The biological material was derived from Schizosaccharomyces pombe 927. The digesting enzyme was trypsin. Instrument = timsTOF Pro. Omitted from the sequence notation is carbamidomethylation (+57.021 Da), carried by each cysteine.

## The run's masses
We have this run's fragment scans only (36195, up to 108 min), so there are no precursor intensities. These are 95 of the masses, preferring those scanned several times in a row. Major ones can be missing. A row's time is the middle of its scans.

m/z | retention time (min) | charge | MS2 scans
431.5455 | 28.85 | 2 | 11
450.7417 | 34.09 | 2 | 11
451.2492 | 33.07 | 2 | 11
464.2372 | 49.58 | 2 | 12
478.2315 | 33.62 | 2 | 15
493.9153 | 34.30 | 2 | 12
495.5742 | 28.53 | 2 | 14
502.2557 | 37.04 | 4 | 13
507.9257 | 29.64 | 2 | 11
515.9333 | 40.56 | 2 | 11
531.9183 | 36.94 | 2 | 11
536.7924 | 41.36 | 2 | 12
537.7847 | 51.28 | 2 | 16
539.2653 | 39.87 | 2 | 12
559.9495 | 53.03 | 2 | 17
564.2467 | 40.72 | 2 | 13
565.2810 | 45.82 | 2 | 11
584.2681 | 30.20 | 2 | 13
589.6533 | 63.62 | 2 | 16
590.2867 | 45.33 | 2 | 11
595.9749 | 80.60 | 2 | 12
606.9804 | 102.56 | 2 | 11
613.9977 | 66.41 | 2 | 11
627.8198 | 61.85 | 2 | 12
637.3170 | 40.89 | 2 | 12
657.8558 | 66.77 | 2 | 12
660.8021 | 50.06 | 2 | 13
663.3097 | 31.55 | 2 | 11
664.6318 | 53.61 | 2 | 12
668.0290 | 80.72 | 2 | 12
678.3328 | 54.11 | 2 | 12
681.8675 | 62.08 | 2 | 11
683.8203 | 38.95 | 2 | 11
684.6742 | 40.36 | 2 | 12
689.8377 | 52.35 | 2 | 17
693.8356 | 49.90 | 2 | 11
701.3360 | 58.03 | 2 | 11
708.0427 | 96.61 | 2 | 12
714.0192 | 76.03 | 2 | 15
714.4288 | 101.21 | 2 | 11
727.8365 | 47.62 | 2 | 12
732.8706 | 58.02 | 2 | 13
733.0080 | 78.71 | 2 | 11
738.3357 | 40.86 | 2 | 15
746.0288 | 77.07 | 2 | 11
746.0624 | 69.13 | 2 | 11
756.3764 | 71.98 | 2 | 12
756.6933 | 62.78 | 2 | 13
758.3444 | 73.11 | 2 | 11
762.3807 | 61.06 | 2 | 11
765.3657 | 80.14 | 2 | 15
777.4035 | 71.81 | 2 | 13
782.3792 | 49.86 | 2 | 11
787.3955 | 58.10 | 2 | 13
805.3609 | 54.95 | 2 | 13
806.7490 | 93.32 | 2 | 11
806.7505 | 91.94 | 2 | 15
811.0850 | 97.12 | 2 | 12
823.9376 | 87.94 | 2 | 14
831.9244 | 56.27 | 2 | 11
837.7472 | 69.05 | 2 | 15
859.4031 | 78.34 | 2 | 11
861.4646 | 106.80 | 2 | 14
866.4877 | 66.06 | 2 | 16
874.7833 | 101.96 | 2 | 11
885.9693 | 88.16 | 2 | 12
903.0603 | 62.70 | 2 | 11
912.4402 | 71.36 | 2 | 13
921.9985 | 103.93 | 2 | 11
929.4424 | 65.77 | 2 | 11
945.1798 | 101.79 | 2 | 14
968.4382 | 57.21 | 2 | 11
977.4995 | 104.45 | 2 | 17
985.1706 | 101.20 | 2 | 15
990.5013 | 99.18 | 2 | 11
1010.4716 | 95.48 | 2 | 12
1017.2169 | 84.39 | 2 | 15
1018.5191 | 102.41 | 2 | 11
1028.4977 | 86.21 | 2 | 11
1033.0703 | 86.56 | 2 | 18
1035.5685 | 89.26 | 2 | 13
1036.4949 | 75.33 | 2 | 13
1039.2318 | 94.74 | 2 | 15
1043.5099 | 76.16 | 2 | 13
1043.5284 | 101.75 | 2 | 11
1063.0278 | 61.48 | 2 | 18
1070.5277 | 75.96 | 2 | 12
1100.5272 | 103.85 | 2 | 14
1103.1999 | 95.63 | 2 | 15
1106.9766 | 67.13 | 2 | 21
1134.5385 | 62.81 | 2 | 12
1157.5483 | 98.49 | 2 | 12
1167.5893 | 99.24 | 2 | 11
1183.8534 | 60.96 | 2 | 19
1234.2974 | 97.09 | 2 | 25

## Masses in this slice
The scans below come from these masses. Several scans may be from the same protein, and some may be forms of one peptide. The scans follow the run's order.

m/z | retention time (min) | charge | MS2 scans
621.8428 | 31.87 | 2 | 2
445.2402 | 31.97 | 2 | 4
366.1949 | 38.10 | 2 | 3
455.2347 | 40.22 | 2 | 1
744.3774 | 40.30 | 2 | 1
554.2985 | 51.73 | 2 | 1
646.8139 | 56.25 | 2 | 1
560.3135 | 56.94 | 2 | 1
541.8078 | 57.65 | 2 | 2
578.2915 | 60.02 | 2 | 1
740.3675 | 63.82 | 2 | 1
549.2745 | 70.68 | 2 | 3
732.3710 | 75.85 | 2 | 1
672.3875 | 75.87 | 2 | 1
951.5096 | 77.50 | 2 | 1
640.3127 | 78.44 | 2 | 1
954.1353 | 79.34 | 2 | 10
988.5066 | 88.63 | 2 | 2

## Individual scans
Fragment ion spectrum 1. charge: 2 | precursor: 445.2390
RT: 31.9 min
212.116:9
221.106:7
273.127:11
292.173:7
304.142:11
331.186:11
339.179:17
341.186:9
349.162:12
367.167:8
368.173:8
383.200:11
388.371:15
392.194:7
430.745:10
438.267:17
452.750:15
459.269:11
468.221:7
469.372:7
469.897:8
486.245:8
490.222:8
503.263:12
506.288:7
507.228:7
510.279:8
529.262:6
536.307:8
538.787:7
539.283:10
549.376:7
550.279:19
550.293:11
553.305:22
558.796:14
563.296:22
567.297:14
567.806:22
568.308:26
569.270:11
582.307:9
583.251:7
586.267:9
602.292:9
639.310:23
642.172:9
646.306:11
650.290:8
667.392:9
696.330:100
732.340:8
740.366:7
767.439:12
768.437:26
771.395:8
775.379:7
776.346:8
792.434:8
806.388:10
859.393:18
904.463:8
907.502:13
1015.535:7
Annotation: no assignments
Best candidate: no peptide assigned

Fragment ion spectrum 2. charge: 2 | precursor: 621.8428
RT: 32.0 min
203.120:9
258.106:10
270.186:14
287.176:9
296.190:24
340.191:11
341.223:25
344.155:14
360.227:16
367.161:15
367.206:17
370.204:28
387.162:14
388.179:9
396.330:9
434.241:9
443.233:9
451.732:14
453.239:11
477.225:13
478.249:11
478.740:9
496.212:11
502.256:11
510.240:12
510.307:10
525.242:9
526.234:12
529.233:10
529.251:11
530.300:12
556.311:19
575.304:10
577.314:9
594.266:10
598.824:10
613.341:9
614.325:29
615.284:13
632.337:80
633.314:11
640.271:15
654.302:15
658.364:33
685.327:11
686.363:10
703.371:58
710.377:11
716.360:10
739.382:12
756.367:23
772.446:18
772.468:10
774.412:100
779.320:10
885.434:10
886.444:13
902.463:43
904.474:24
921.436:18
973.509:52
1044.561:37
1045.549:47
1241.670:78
Annotation: b3+ (270.186); b4+ (341.223); int. AGNT (344.155); y3+ (360.227); int. GNTN (387.162); y9-NH3++ (443.233); y9++ (451.732); y10-H2O++ (478.249); y10-NH3++ (478.740); y5+ (575.304); prec-NH3++ (613.341); y6-H2O+ (614.325); y6+ (632.337); y7+ (703.371); y8+ (774.412); y9-NH3+ (885.434); y9+ (902.463); y10+ (973.509); y11+ (1044.561)
Best candidate: VVAAQAAGNTNVK [99%]
From: Lysophospholipase 1 (plb1, P78854)

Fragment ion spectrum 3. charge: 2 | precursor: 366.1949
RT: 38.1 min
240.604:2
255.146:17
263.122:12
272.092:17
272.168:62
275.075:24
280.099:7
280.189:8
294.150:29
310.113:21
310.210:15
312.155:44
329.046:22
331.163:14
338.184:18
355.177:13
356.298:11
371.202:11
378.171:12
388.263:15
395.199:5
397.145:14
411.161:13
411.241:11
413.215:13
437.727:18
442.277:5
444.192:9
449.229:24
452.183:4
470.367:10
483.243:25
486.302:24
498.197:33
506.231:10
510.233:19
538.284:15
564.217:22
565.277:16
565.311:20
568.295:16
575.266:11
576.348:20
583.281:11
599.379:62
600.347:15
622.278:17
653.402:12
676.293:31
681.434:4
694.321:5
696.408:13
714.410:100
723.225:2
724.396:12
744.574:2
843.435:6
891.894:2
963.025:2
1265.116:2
Annotation: no assignments
Best candidate: no peptide assigned

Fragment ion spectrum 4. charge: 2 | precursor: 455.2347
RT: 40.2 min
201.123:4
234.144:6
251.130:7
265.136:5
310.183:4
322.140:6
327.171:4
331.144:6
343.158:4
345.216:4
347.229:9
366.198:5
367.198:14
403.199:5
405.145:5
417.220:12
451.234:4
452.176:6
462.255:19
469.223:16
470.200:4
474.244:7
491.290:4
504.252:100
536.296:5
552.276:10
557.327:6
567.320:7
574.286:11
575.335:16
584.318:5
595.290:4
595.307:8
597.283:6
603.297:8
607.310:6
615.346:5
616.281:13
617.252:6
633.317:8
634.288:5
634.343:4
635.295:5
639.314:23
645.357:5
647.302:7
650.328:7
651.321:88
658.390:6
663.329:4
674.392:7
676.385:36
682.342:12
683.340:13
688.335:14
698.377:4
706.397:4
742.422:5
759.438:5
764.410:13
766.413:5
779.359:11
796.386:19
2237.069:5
Annotation: b3+ (343.158); y3+ (367.198); y5+ (567.320); y6+ (682.342); y7-NH3+ (779.359); y7+ (796.386)
Best candidate: LNDLSGYK [80%]; else other [20%]
From: Uncharacterized oxidoreductase C2F3.05c (SPAC2F3.05c, O14088), if the peptide is right

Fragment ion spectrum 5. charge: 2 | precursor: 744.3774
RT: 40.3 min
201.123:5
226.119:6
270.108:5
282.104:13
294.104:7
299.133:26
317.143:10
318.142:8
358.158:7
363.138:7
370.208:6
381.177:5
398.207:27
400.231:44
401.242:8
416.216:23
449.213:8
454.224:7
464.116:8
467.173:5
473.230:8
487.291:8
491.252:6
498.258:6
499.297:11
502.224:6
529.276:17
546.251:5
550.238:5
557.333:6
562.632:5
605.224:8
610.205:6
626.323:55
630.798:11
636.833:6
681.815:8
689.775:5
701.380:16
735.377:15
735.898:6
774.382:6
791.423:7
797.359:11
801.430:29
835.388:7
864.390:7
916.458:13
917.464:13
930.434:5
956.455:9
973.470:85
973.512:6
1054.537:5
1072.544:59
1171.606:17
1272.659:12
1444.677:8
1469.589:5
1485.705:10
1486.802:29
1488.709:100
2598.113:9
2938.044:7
Annotation: int. TV (201.123); int. PQ (226.119); b3-H2O+ (299.133); b3+ (317.143); b4-H2O+ (398.207); y3+ (400.231); b4+ (416.216); b5-NH3+ (498.258); y4+ (499.297); y12++ (636.833); prec-H2O++ (735.377); y7+ (801.430); y8+ (916.458); y8+ isotope (917.464); y9-NH3+ (956.455); y9+ (973.470); y10-H2O+ (1054.537); y10+ (1072.544); y11+ (1171.606); y12+ (1272.659)
Best candidate: SQTVVGDTSNVPQR [99%]
From: Transcription elongation factor spt5 (spt5, O13936)

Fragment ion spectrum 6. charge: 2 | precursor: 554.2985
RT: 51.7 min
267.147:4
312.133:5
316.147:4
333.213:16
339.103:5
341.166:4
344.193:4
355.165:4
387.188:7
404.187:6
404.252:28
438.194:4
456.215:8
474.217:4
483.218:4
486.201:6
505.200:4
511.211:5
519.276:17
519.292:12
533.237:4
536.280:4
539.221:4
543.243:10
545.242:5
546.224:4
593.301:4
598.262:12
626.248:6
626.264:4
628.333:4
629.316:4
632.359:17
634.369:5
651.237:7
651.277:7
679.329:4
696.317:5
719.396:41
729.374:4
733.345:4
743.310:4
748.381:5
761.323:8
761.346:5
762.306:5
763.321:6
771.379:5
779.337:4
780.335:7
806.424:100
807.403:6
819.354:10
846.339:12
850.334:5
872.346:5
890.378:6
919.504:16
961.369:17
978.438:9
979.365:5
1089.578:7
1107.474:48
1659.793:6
Annotation: int. SID (316.147); y3+ (333.213); int. SIDA (387.188); y4+ (404.252); y5+ (519.276); y6+ (632.359); y7+ (719.396); y8+ (806.424); y9+ (919.504)
Best candidate: STLSSIDASVK [99%]
From: Uncharacterized oxidoreductase C2F3.05c (SPAC2F3.05c, O14088)

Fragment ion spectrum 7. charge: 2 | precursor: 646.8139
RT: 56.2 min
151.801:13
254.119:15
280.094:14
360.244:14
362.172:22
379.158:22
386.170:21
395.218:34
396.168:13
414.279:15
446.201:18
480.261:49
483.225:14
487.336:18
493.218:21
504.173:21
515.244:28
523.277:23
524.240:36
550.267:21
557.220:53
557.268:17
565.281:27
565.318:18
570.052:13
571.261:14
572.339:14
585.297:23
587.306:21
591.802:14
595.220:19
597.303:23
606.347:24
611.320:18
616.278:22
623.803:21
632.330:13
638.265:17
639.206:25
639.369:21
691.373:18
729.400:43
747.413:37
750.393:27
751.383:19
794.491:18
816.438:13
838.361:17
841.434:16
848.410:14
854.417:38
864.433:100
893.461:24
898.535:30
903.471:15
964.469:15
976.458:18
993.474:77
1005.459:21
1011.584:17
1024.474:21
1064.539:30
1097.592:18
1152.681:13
Annotation: y4+ (480.261); y10-NH3++ (524.240); y7+ (750.393); y8+ (864.433); y9-NH3+ (976.458); y9+ (993.474)
Best candidate: DIAENNGVFSAR [75%]; else other [25%]
From: Transcription elongation factor spt5 (spt5, O13936), if the peptide is right

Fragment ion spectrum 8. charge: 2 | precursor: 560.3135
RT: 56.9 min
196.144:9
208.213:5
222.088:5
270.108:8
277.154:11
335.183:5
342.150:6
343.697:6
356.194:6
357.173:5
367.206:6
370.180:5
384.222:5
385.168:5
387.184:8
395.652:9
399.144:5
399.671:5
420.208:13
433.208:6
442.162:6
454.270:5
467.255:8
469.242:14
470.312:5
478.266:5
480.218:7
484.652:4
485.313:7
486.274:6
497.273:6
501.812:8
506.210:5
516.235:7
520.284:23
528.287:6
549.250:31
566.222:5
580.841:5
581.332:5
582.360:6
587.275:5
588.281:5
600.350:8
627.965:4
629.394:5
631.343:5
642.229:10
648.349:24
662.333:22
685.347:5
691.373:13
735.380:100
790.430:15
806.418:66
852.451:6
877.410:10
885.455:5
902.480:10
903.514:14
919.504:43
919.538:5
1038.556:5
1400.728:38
Annotation: b5-H2O+ (454.270); y5+ (648.349); y6+ (735.380); y7+ (806.418); y8-NH3+ (902.480); y8+ (919.504)
Best candidate: TVLASQITMR [99%]
From: Transcription elongation factor spt5 (spt5, O13936)

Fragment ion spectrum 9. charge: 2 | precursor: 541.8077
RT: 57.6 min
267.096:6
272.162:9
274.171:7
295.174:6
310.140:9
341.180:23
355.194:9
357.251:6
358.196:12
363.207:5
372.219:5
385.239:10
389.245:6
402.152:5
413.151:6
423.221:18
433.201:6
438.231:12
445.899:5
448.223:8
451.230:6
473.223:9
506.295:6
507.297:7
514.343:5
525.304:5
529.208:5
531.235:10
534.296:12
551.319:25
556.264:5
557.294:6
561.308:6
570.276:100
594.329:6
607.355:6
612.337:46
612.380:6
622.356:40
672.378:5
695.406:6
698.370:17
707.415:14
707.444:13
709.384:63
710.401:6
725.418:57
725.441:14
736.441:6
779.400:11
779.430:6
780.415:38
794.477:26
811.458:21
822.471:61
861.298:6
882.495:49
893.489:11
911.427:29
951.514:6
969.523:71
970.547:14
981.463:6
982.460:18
Annotation: b3+ (272.162); int. PDP (310.140); int. KPD (341.180); a4+ (357.251); y3+ (358.196); b4+ (385.239); int. PDPI (423.221); int. KPDP (438.231); y4+ (473.223); y5+ (570.276); y6+ (698.370); b7-H2O+ (707.415); b7+ (725.418); a8+ (794.477); y7+ (811.458); b8+ (822.471); y8+ (882.495); y9-H2O+ (951.514); y9+ (969.523)
Best candidate: ISALKPDPIE [99%]
From: Meiotically up-regulated gene 163 protein (mug163, O94410)

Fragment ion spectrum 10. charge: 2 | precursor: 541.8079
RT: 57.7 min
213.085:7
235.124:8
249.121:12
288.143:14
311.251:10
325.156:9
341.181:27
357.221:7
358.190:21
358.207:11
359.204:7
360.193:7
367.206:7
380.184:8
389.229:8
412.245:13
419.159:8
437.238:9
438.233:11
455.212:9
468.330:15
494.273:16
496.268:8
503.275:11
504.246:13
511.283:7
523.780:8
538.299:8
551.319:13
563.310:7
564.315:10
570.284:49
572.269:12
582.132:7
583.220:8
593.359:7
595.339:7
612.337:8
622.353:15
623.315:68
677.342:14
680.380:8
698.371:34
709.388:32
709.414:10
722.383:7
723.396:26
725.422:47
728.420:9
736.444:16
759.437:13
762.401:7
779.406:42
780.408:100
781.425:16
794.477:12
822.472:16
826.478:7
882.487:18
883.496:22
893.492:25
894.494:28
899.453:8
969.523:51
Same precursor as scan 9 and at about the same time. The peaks in common include that scan's b7+, b8+, y3+, y5+, y6+, y8+ and y9+.
Annotation: y6-NH3++ (341.181); y3+ (358.190); int. KPDP (438.233); y4-H2O+ (455.212); y5+ (570.284); b6-NH3+ (593.359); y6+ (698.371); b7+ (725.422); a8+ (794.477); b8+ (822.472); y8+ (882.487); y9+ (969.523)
Best candidate: ISALKPDPIE [99%]
From: Meiotically up-regulated gene 163 protein (mug163, O94410)

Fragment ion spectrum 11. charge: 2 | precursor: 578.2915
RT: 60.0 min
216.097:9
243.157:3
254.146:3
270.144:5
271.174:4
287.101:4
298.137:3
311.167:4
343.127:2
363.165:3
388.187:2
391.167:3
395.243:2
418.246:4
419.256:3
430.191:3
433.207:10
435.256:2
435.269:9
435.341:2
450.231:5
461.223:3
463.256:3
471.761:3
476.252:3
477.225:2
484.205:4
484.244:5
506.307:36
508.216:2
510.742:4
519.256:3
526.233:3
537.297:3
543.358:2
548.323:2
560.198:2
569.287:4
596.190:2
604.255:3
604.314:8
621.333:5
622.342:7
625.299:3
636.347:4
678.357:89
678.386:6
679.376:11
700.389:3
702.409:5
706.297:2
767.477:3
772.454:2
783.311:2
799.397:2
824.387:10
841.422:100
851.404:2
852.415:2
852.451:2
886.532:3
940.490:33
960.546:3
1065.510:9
Annotation: b2+ (216.097); y2-NH3+ (271.174); b3-NH3+ (298.137); y5++ (311.167); y3-NH3+ (418.246); y3+ (435.269); y4+ (506.307); y9-NH3++ (519.256); prec-H2O++ (569.287); y5-NH3+ (604.314); y5+ (621.333); y6+ (678.357); y7-NH3+ (824.387); y7+ (841.422); y8+ (940.490)
Best candidate: TNVYGDAFIR [99%]
From: LSM complex subunit lsm6 (lsm6, Q9UUI1)

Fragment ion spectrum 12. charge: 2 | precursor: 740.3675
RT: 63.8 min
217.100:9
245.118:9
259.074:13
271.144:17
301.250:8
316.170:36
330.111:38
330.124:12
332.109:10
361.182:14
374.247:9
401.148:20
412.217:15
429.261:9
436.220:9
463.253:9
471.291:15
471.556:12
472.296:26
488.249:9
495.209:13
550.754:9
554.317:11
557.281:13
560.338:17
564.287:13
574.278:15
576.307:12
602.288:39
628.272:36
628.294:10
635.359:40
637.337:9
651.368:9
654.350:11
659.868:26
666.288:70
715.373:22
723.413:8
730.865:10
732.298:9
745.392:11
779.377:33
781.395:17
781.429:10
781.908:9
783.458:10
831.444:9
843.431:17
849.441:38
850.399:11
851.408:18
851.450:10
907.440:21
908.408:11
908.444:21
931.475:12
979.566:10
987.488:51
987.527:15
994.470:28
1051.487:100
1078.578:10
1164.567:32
Annotation: b3+ (316.170); y3+ (361.182); b4+ (429.261); y12-NH3++ (574.278); y6-CH4SO+ (602.288); y6+ (666.288); y7-CH4SO+ (715.373); y7+ (779.377); y9-CH4SO+ (843.431); y8+ (850.399); y9+ (907.440); y9+ isotope (908.444); y11-CH4SO+ (987.488); y10+ (994.470); y11+ (1051.487); y12+ (1164.567)
Best candidate: AMILGSGALSAM(ox)DAR [99%]
From: Lysophospholipase 1 (plb1, P78854)

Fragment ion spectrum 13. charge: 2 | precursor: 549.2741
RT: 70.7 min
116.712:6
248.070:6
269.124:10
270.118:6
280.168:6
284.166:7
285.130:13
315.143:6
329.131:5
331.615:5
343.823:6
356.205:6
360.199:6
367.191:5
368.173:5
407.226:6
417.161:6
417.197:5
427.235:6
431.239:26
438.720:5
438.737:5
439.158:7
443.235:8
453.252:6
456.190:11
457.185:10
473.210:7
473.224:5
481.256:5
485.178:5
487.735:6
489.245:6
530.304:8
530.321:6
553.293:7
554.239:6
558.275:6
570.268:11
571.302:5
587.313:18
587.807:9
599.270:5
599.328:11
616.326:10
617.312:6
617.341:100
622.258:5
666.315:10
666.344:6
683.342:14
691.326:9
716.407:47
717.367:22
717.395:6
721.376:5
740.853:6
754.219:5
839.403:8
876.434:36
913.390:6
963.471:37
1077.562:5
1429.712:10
Annotation: no assignments
Best candidate: unassigned

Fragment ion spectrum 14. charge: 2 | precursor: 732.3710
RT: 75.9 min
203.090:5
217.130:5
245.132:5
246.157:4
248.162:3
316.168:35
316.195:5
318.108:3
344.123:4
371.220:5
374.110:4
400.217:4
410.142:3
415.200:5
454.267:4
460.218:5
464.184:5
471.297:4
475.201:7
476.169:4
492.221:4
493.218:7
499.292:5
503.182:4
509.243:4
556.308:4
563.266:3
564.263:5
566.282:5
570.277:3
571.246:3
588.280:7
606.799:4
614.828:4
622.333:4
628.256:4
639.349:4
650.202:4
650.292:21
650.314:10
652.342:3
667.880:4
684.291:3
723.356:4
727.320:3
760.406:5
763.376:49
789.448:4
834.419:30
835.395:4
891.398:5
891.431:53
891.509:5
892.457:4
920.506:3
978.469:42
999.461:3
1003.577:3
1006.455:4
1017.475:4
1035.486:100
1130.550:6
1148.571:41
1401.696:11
Relative to scan 12, the neutral mass is about 15.99 Da lighter. The peaks in common include that scan's b3+. Shifted by that mass: that scan's y6+ to 650.292, y7+ to 763.376, y8+ to 834.419, y9+ to 891.431, y10+ to 978.469.
Annotation: int. MI (245.132); y2+ (246.157); b3+ (316.168); y4-NH3+ (475.201); y4+ (492.221); y11-H2O++ (509.243); y5+ (563.266); y12-NH3++ (566.282); y13-H2O++ (622.333); y6+ (650.292); prec-H2O++ (723.356); y7+ (763.376); y8+ (834.419); y9+ (891.431); y10+ (978.469); y11-H2O+ (1017.475); y11+ (1035.486); y12-H2O+ (1130.550); y12+ (1148.571)
Best candidate: AMILGSGALSAMDAR [99%]
From: Lysophospholipase 1 (plb1, P78854)

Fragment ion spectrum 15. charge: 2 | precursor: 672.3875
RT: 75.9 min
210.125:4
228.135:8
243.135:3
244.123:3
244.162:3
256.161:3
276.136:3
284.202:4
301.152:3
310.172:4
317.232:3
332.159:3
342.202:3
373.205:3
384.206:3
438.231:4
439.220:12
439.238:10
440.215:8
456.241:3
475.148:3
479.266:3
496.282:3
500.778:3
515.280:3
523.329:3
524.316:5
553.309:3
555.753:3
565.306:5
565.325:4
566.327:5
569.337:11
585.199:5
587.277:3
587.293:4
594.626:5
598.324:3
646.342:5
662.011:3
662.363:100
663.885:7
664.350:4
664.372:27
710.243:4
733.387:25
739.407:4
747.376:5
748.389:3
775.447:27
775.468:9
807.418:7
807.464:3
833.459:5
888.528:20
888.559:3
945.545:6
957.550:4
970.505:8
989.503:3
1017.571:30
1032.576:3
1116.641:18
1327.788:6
Annotation: b2-H2O+ (210.125); b2+ (228.135); int. EL (243.135); b3-NH3+ (310.172); int. VEL (342.202); b4-H2O+ (438.231); b4-NH3+ (439.220); b4+ (456.241); y9-NH3++ (500.778); y5+ (565.306); b5+ (569.337); y6+ (662.363); prec-NH3++ (663.885); y7+ (775.447); y8+ (888.528); y9+ (1017.571); y10+ (1116.641)
Best candidate: QVVELLPGAYVR [99%]
From: Transcription elongation factor spt5 (spt5, O13936)

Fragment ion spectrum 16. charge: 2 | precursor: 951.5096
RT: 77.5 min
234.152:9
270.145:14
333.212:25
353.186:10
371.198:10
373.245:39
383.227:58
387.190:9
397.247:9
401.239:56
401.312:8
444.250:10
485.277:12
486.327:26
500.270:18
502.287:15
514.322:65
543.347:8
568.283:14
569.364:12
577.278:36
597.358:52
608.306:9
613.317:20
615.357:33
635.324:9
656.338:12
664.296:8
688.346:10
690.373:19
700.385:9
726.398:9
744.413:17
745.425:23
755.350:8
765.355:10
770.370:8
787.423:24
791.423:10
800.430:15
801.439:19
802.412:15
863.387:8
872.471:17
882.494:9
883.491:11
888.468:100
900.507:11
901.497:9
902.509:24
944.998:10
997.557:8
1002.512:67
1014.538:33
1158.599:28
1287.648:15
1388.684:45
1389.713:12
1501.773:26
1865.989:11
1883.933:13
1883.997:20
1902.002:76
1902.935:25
Annotation: b3-H2O+ (270.145); y3+ (333.212); a4+ (373.245); b4-H2O+ (383.227); int. TEGV (387.190); b4+ (401.239); y4-H2O+ (444.250); a5+ (486.327); b5+ (514.322); y5+ (577.278); b6-H2O+ (597.358); y12-H2O++ (635.324); y6+ (690.373); b7-H2O+ (726.398); b7+ (744.413); y7+ (791.423); b8+ (801.439); b9-H2O+ (882.494); y8+ (888.468); b9+ (900.507); y9+ (1002.512); b10+ (1014.538); y11+ (1158.599); y12+ (1287.648); y13+ (1388.684); y14+ (1501.773); prec+ (1902.002)
Best candidate: ISSLITEGVNPTLDEVSK [99%]
From: Transcription elongation factor spt5 (spt5, O13936)

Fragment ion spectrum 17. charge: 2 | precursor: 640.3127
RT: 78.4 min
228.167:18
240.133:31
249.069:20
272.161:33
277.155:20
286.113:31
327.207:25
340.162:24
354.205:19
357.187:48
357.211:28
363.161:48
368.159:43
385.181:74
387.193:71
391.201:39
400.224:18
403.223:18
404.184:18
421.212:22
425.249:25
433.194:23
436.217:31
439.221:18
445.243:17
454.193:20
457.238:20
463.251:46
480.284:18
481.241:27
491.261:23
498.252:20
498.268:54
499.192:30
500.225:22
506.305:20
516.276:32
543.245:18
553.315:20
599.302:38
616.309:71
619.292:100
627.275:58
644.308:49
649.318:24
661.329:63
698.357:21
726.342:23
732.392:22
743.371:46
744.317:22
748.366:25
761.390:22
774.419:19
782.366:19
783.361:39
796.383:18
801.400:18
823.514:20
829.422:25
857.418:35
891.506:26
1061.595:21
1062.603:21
Annotation: y2+ (249.069); int. SAL (272.161); b3+ (286.113); a4+ (357.187); b4-NH3+ (368.159); b4+ (385.181); y4+ (433.194); int. LYVS (463.251); b5-NH3+ (481.241); b5+ (498.268); y6+ (619.292); b6-NH3+ (644.308); b6+ (661.329); b7-NH3+ (743.371); y7+ (782.366); b8-H2O+ (829.422)
Best candidate: GNNVLYVSALDD [99%]
From: LSM complex subunit lsm6 (lsm6, Q9UUI1)

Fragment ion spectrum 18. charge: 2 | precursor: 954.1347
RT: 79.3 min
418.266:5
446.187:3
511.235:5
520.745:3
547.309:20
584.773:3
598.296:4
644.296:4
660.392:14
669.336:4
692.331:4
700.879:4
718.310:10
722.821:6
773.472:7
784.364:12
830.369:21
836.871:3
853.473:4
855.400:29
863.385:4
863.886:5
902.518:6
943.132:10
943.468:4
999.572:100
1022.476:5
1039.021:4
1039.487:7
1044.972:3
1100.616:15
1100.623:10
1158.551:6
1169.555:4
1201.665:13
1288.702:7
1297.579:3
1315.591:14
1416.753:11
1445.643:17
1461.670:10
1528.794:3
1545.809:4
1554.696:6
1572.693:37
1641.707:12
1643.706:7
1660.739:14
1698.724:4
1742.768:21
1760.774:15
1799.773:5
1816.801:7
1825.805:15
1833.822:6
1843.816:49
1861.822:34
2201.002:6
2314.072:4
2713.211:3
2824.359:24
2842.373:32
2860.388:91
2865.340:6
Annotation: no assignments
Best candidate: not identified

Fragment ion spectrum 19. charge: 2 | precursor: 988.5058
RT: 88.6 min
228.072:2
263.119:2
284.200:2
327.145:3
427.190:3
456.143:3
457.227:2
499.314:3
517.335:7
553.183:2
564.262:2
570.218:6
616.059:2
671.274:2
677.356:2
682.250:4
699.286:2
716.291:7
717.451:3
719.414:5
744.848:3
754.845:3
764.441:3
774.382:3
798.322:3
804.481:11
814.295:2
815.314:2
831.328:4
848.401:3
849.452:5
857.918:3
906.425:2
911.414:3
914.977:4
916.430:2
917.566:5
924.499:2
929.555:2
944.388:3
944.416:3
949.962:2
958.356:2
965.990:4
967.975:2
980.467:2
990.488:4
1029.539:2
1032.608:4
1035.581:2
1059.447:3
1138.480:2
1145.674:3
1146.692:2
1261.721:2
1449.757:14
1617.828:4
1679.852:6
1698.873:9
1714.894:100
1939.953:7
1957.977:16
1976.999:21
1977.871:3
Annotation: int. DLDL (457.227); y5+ (517.335); int. PNNED (570.218); b6-NH3+ (699.286); b6+ (716.291); y7+ (717.451); y8+ (804.481); b7-NH3+ (814.295); b7+ (831.328); y17++ (914.977); y9+ (917.566); b8+ (944.416); y10+ (1032.608); b9+ (1059.447); y11+ (1145.674); y15+ (1617.828); y16+ (1714.894)
Best candidate: FNPNNEDLDLSSLALSVK [99%]
From: Transcription elongation factor spt5 (spt5, O13936)

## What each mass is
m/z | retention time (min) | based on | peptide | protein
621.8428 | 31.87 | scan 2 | VVAAQAAGNTNVK | plb1
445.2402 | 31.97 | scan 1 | unknown | -
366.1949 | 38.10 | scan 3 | unknown | -
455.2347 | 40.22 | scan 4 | LNDLSGYK (uncertain) | SPAC2F3.05c, if the peptide is right
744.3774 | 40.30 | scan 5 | SQTVVGDTSNVPQR | spt5
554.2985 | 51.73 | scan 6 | STLSSIDASVK | SPAC2F3.05c
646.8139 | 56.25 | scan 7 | DIAENNGVFSAR (uncertain) | spt5, if the peptide is right
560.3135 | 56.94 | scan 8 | TVLASQITMR | spt5
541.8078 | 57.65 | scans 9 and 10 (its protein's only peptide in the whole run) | ISALKPDPIE | mug163 (rests on one peptide)
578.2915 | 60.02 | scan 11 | TNVYGDAFIR | lsm6
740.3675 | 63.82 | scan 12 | AMILGSGALSAM(ox)DAR | plb1
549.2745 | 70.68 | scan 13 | unknown | -
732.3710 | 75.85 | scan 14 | AMILGSGALSAMDAR | plb1
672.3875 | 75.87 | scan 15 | QVVELLPGAYVR | spt5
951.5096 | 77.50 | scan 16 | ISSLITEGVNPTLDEVSK | spt5
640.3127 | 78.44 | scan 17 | GNNVLYVSALDD | lsm6
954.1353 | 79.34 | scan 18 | unknown | -
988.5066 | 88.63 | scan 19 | FNPNNEDLDLSSLALSVK | spt5

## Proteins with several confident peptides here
- Scans 2, 12 and 14: 2 peptides of Lysophospholipase 1 (plb1, P78854). These scans cover residues 125-139 and 453-465 of its 613 residues.
- Scans 5, 8, 15, 16 and 19: 5 peptides of Transcription elongation factor spt5 (spt5, O13936). These scans cover residues 218-231, 330-341, 431-466 and 615-624 of its 990 residues. Scan 7 may belong here too.
- Scans 11 and 17: 2 peptides of LSM complex subunit lsm6 (lsm6, Q9UUI1). These scans cover residues 54-75 of its 75 residues.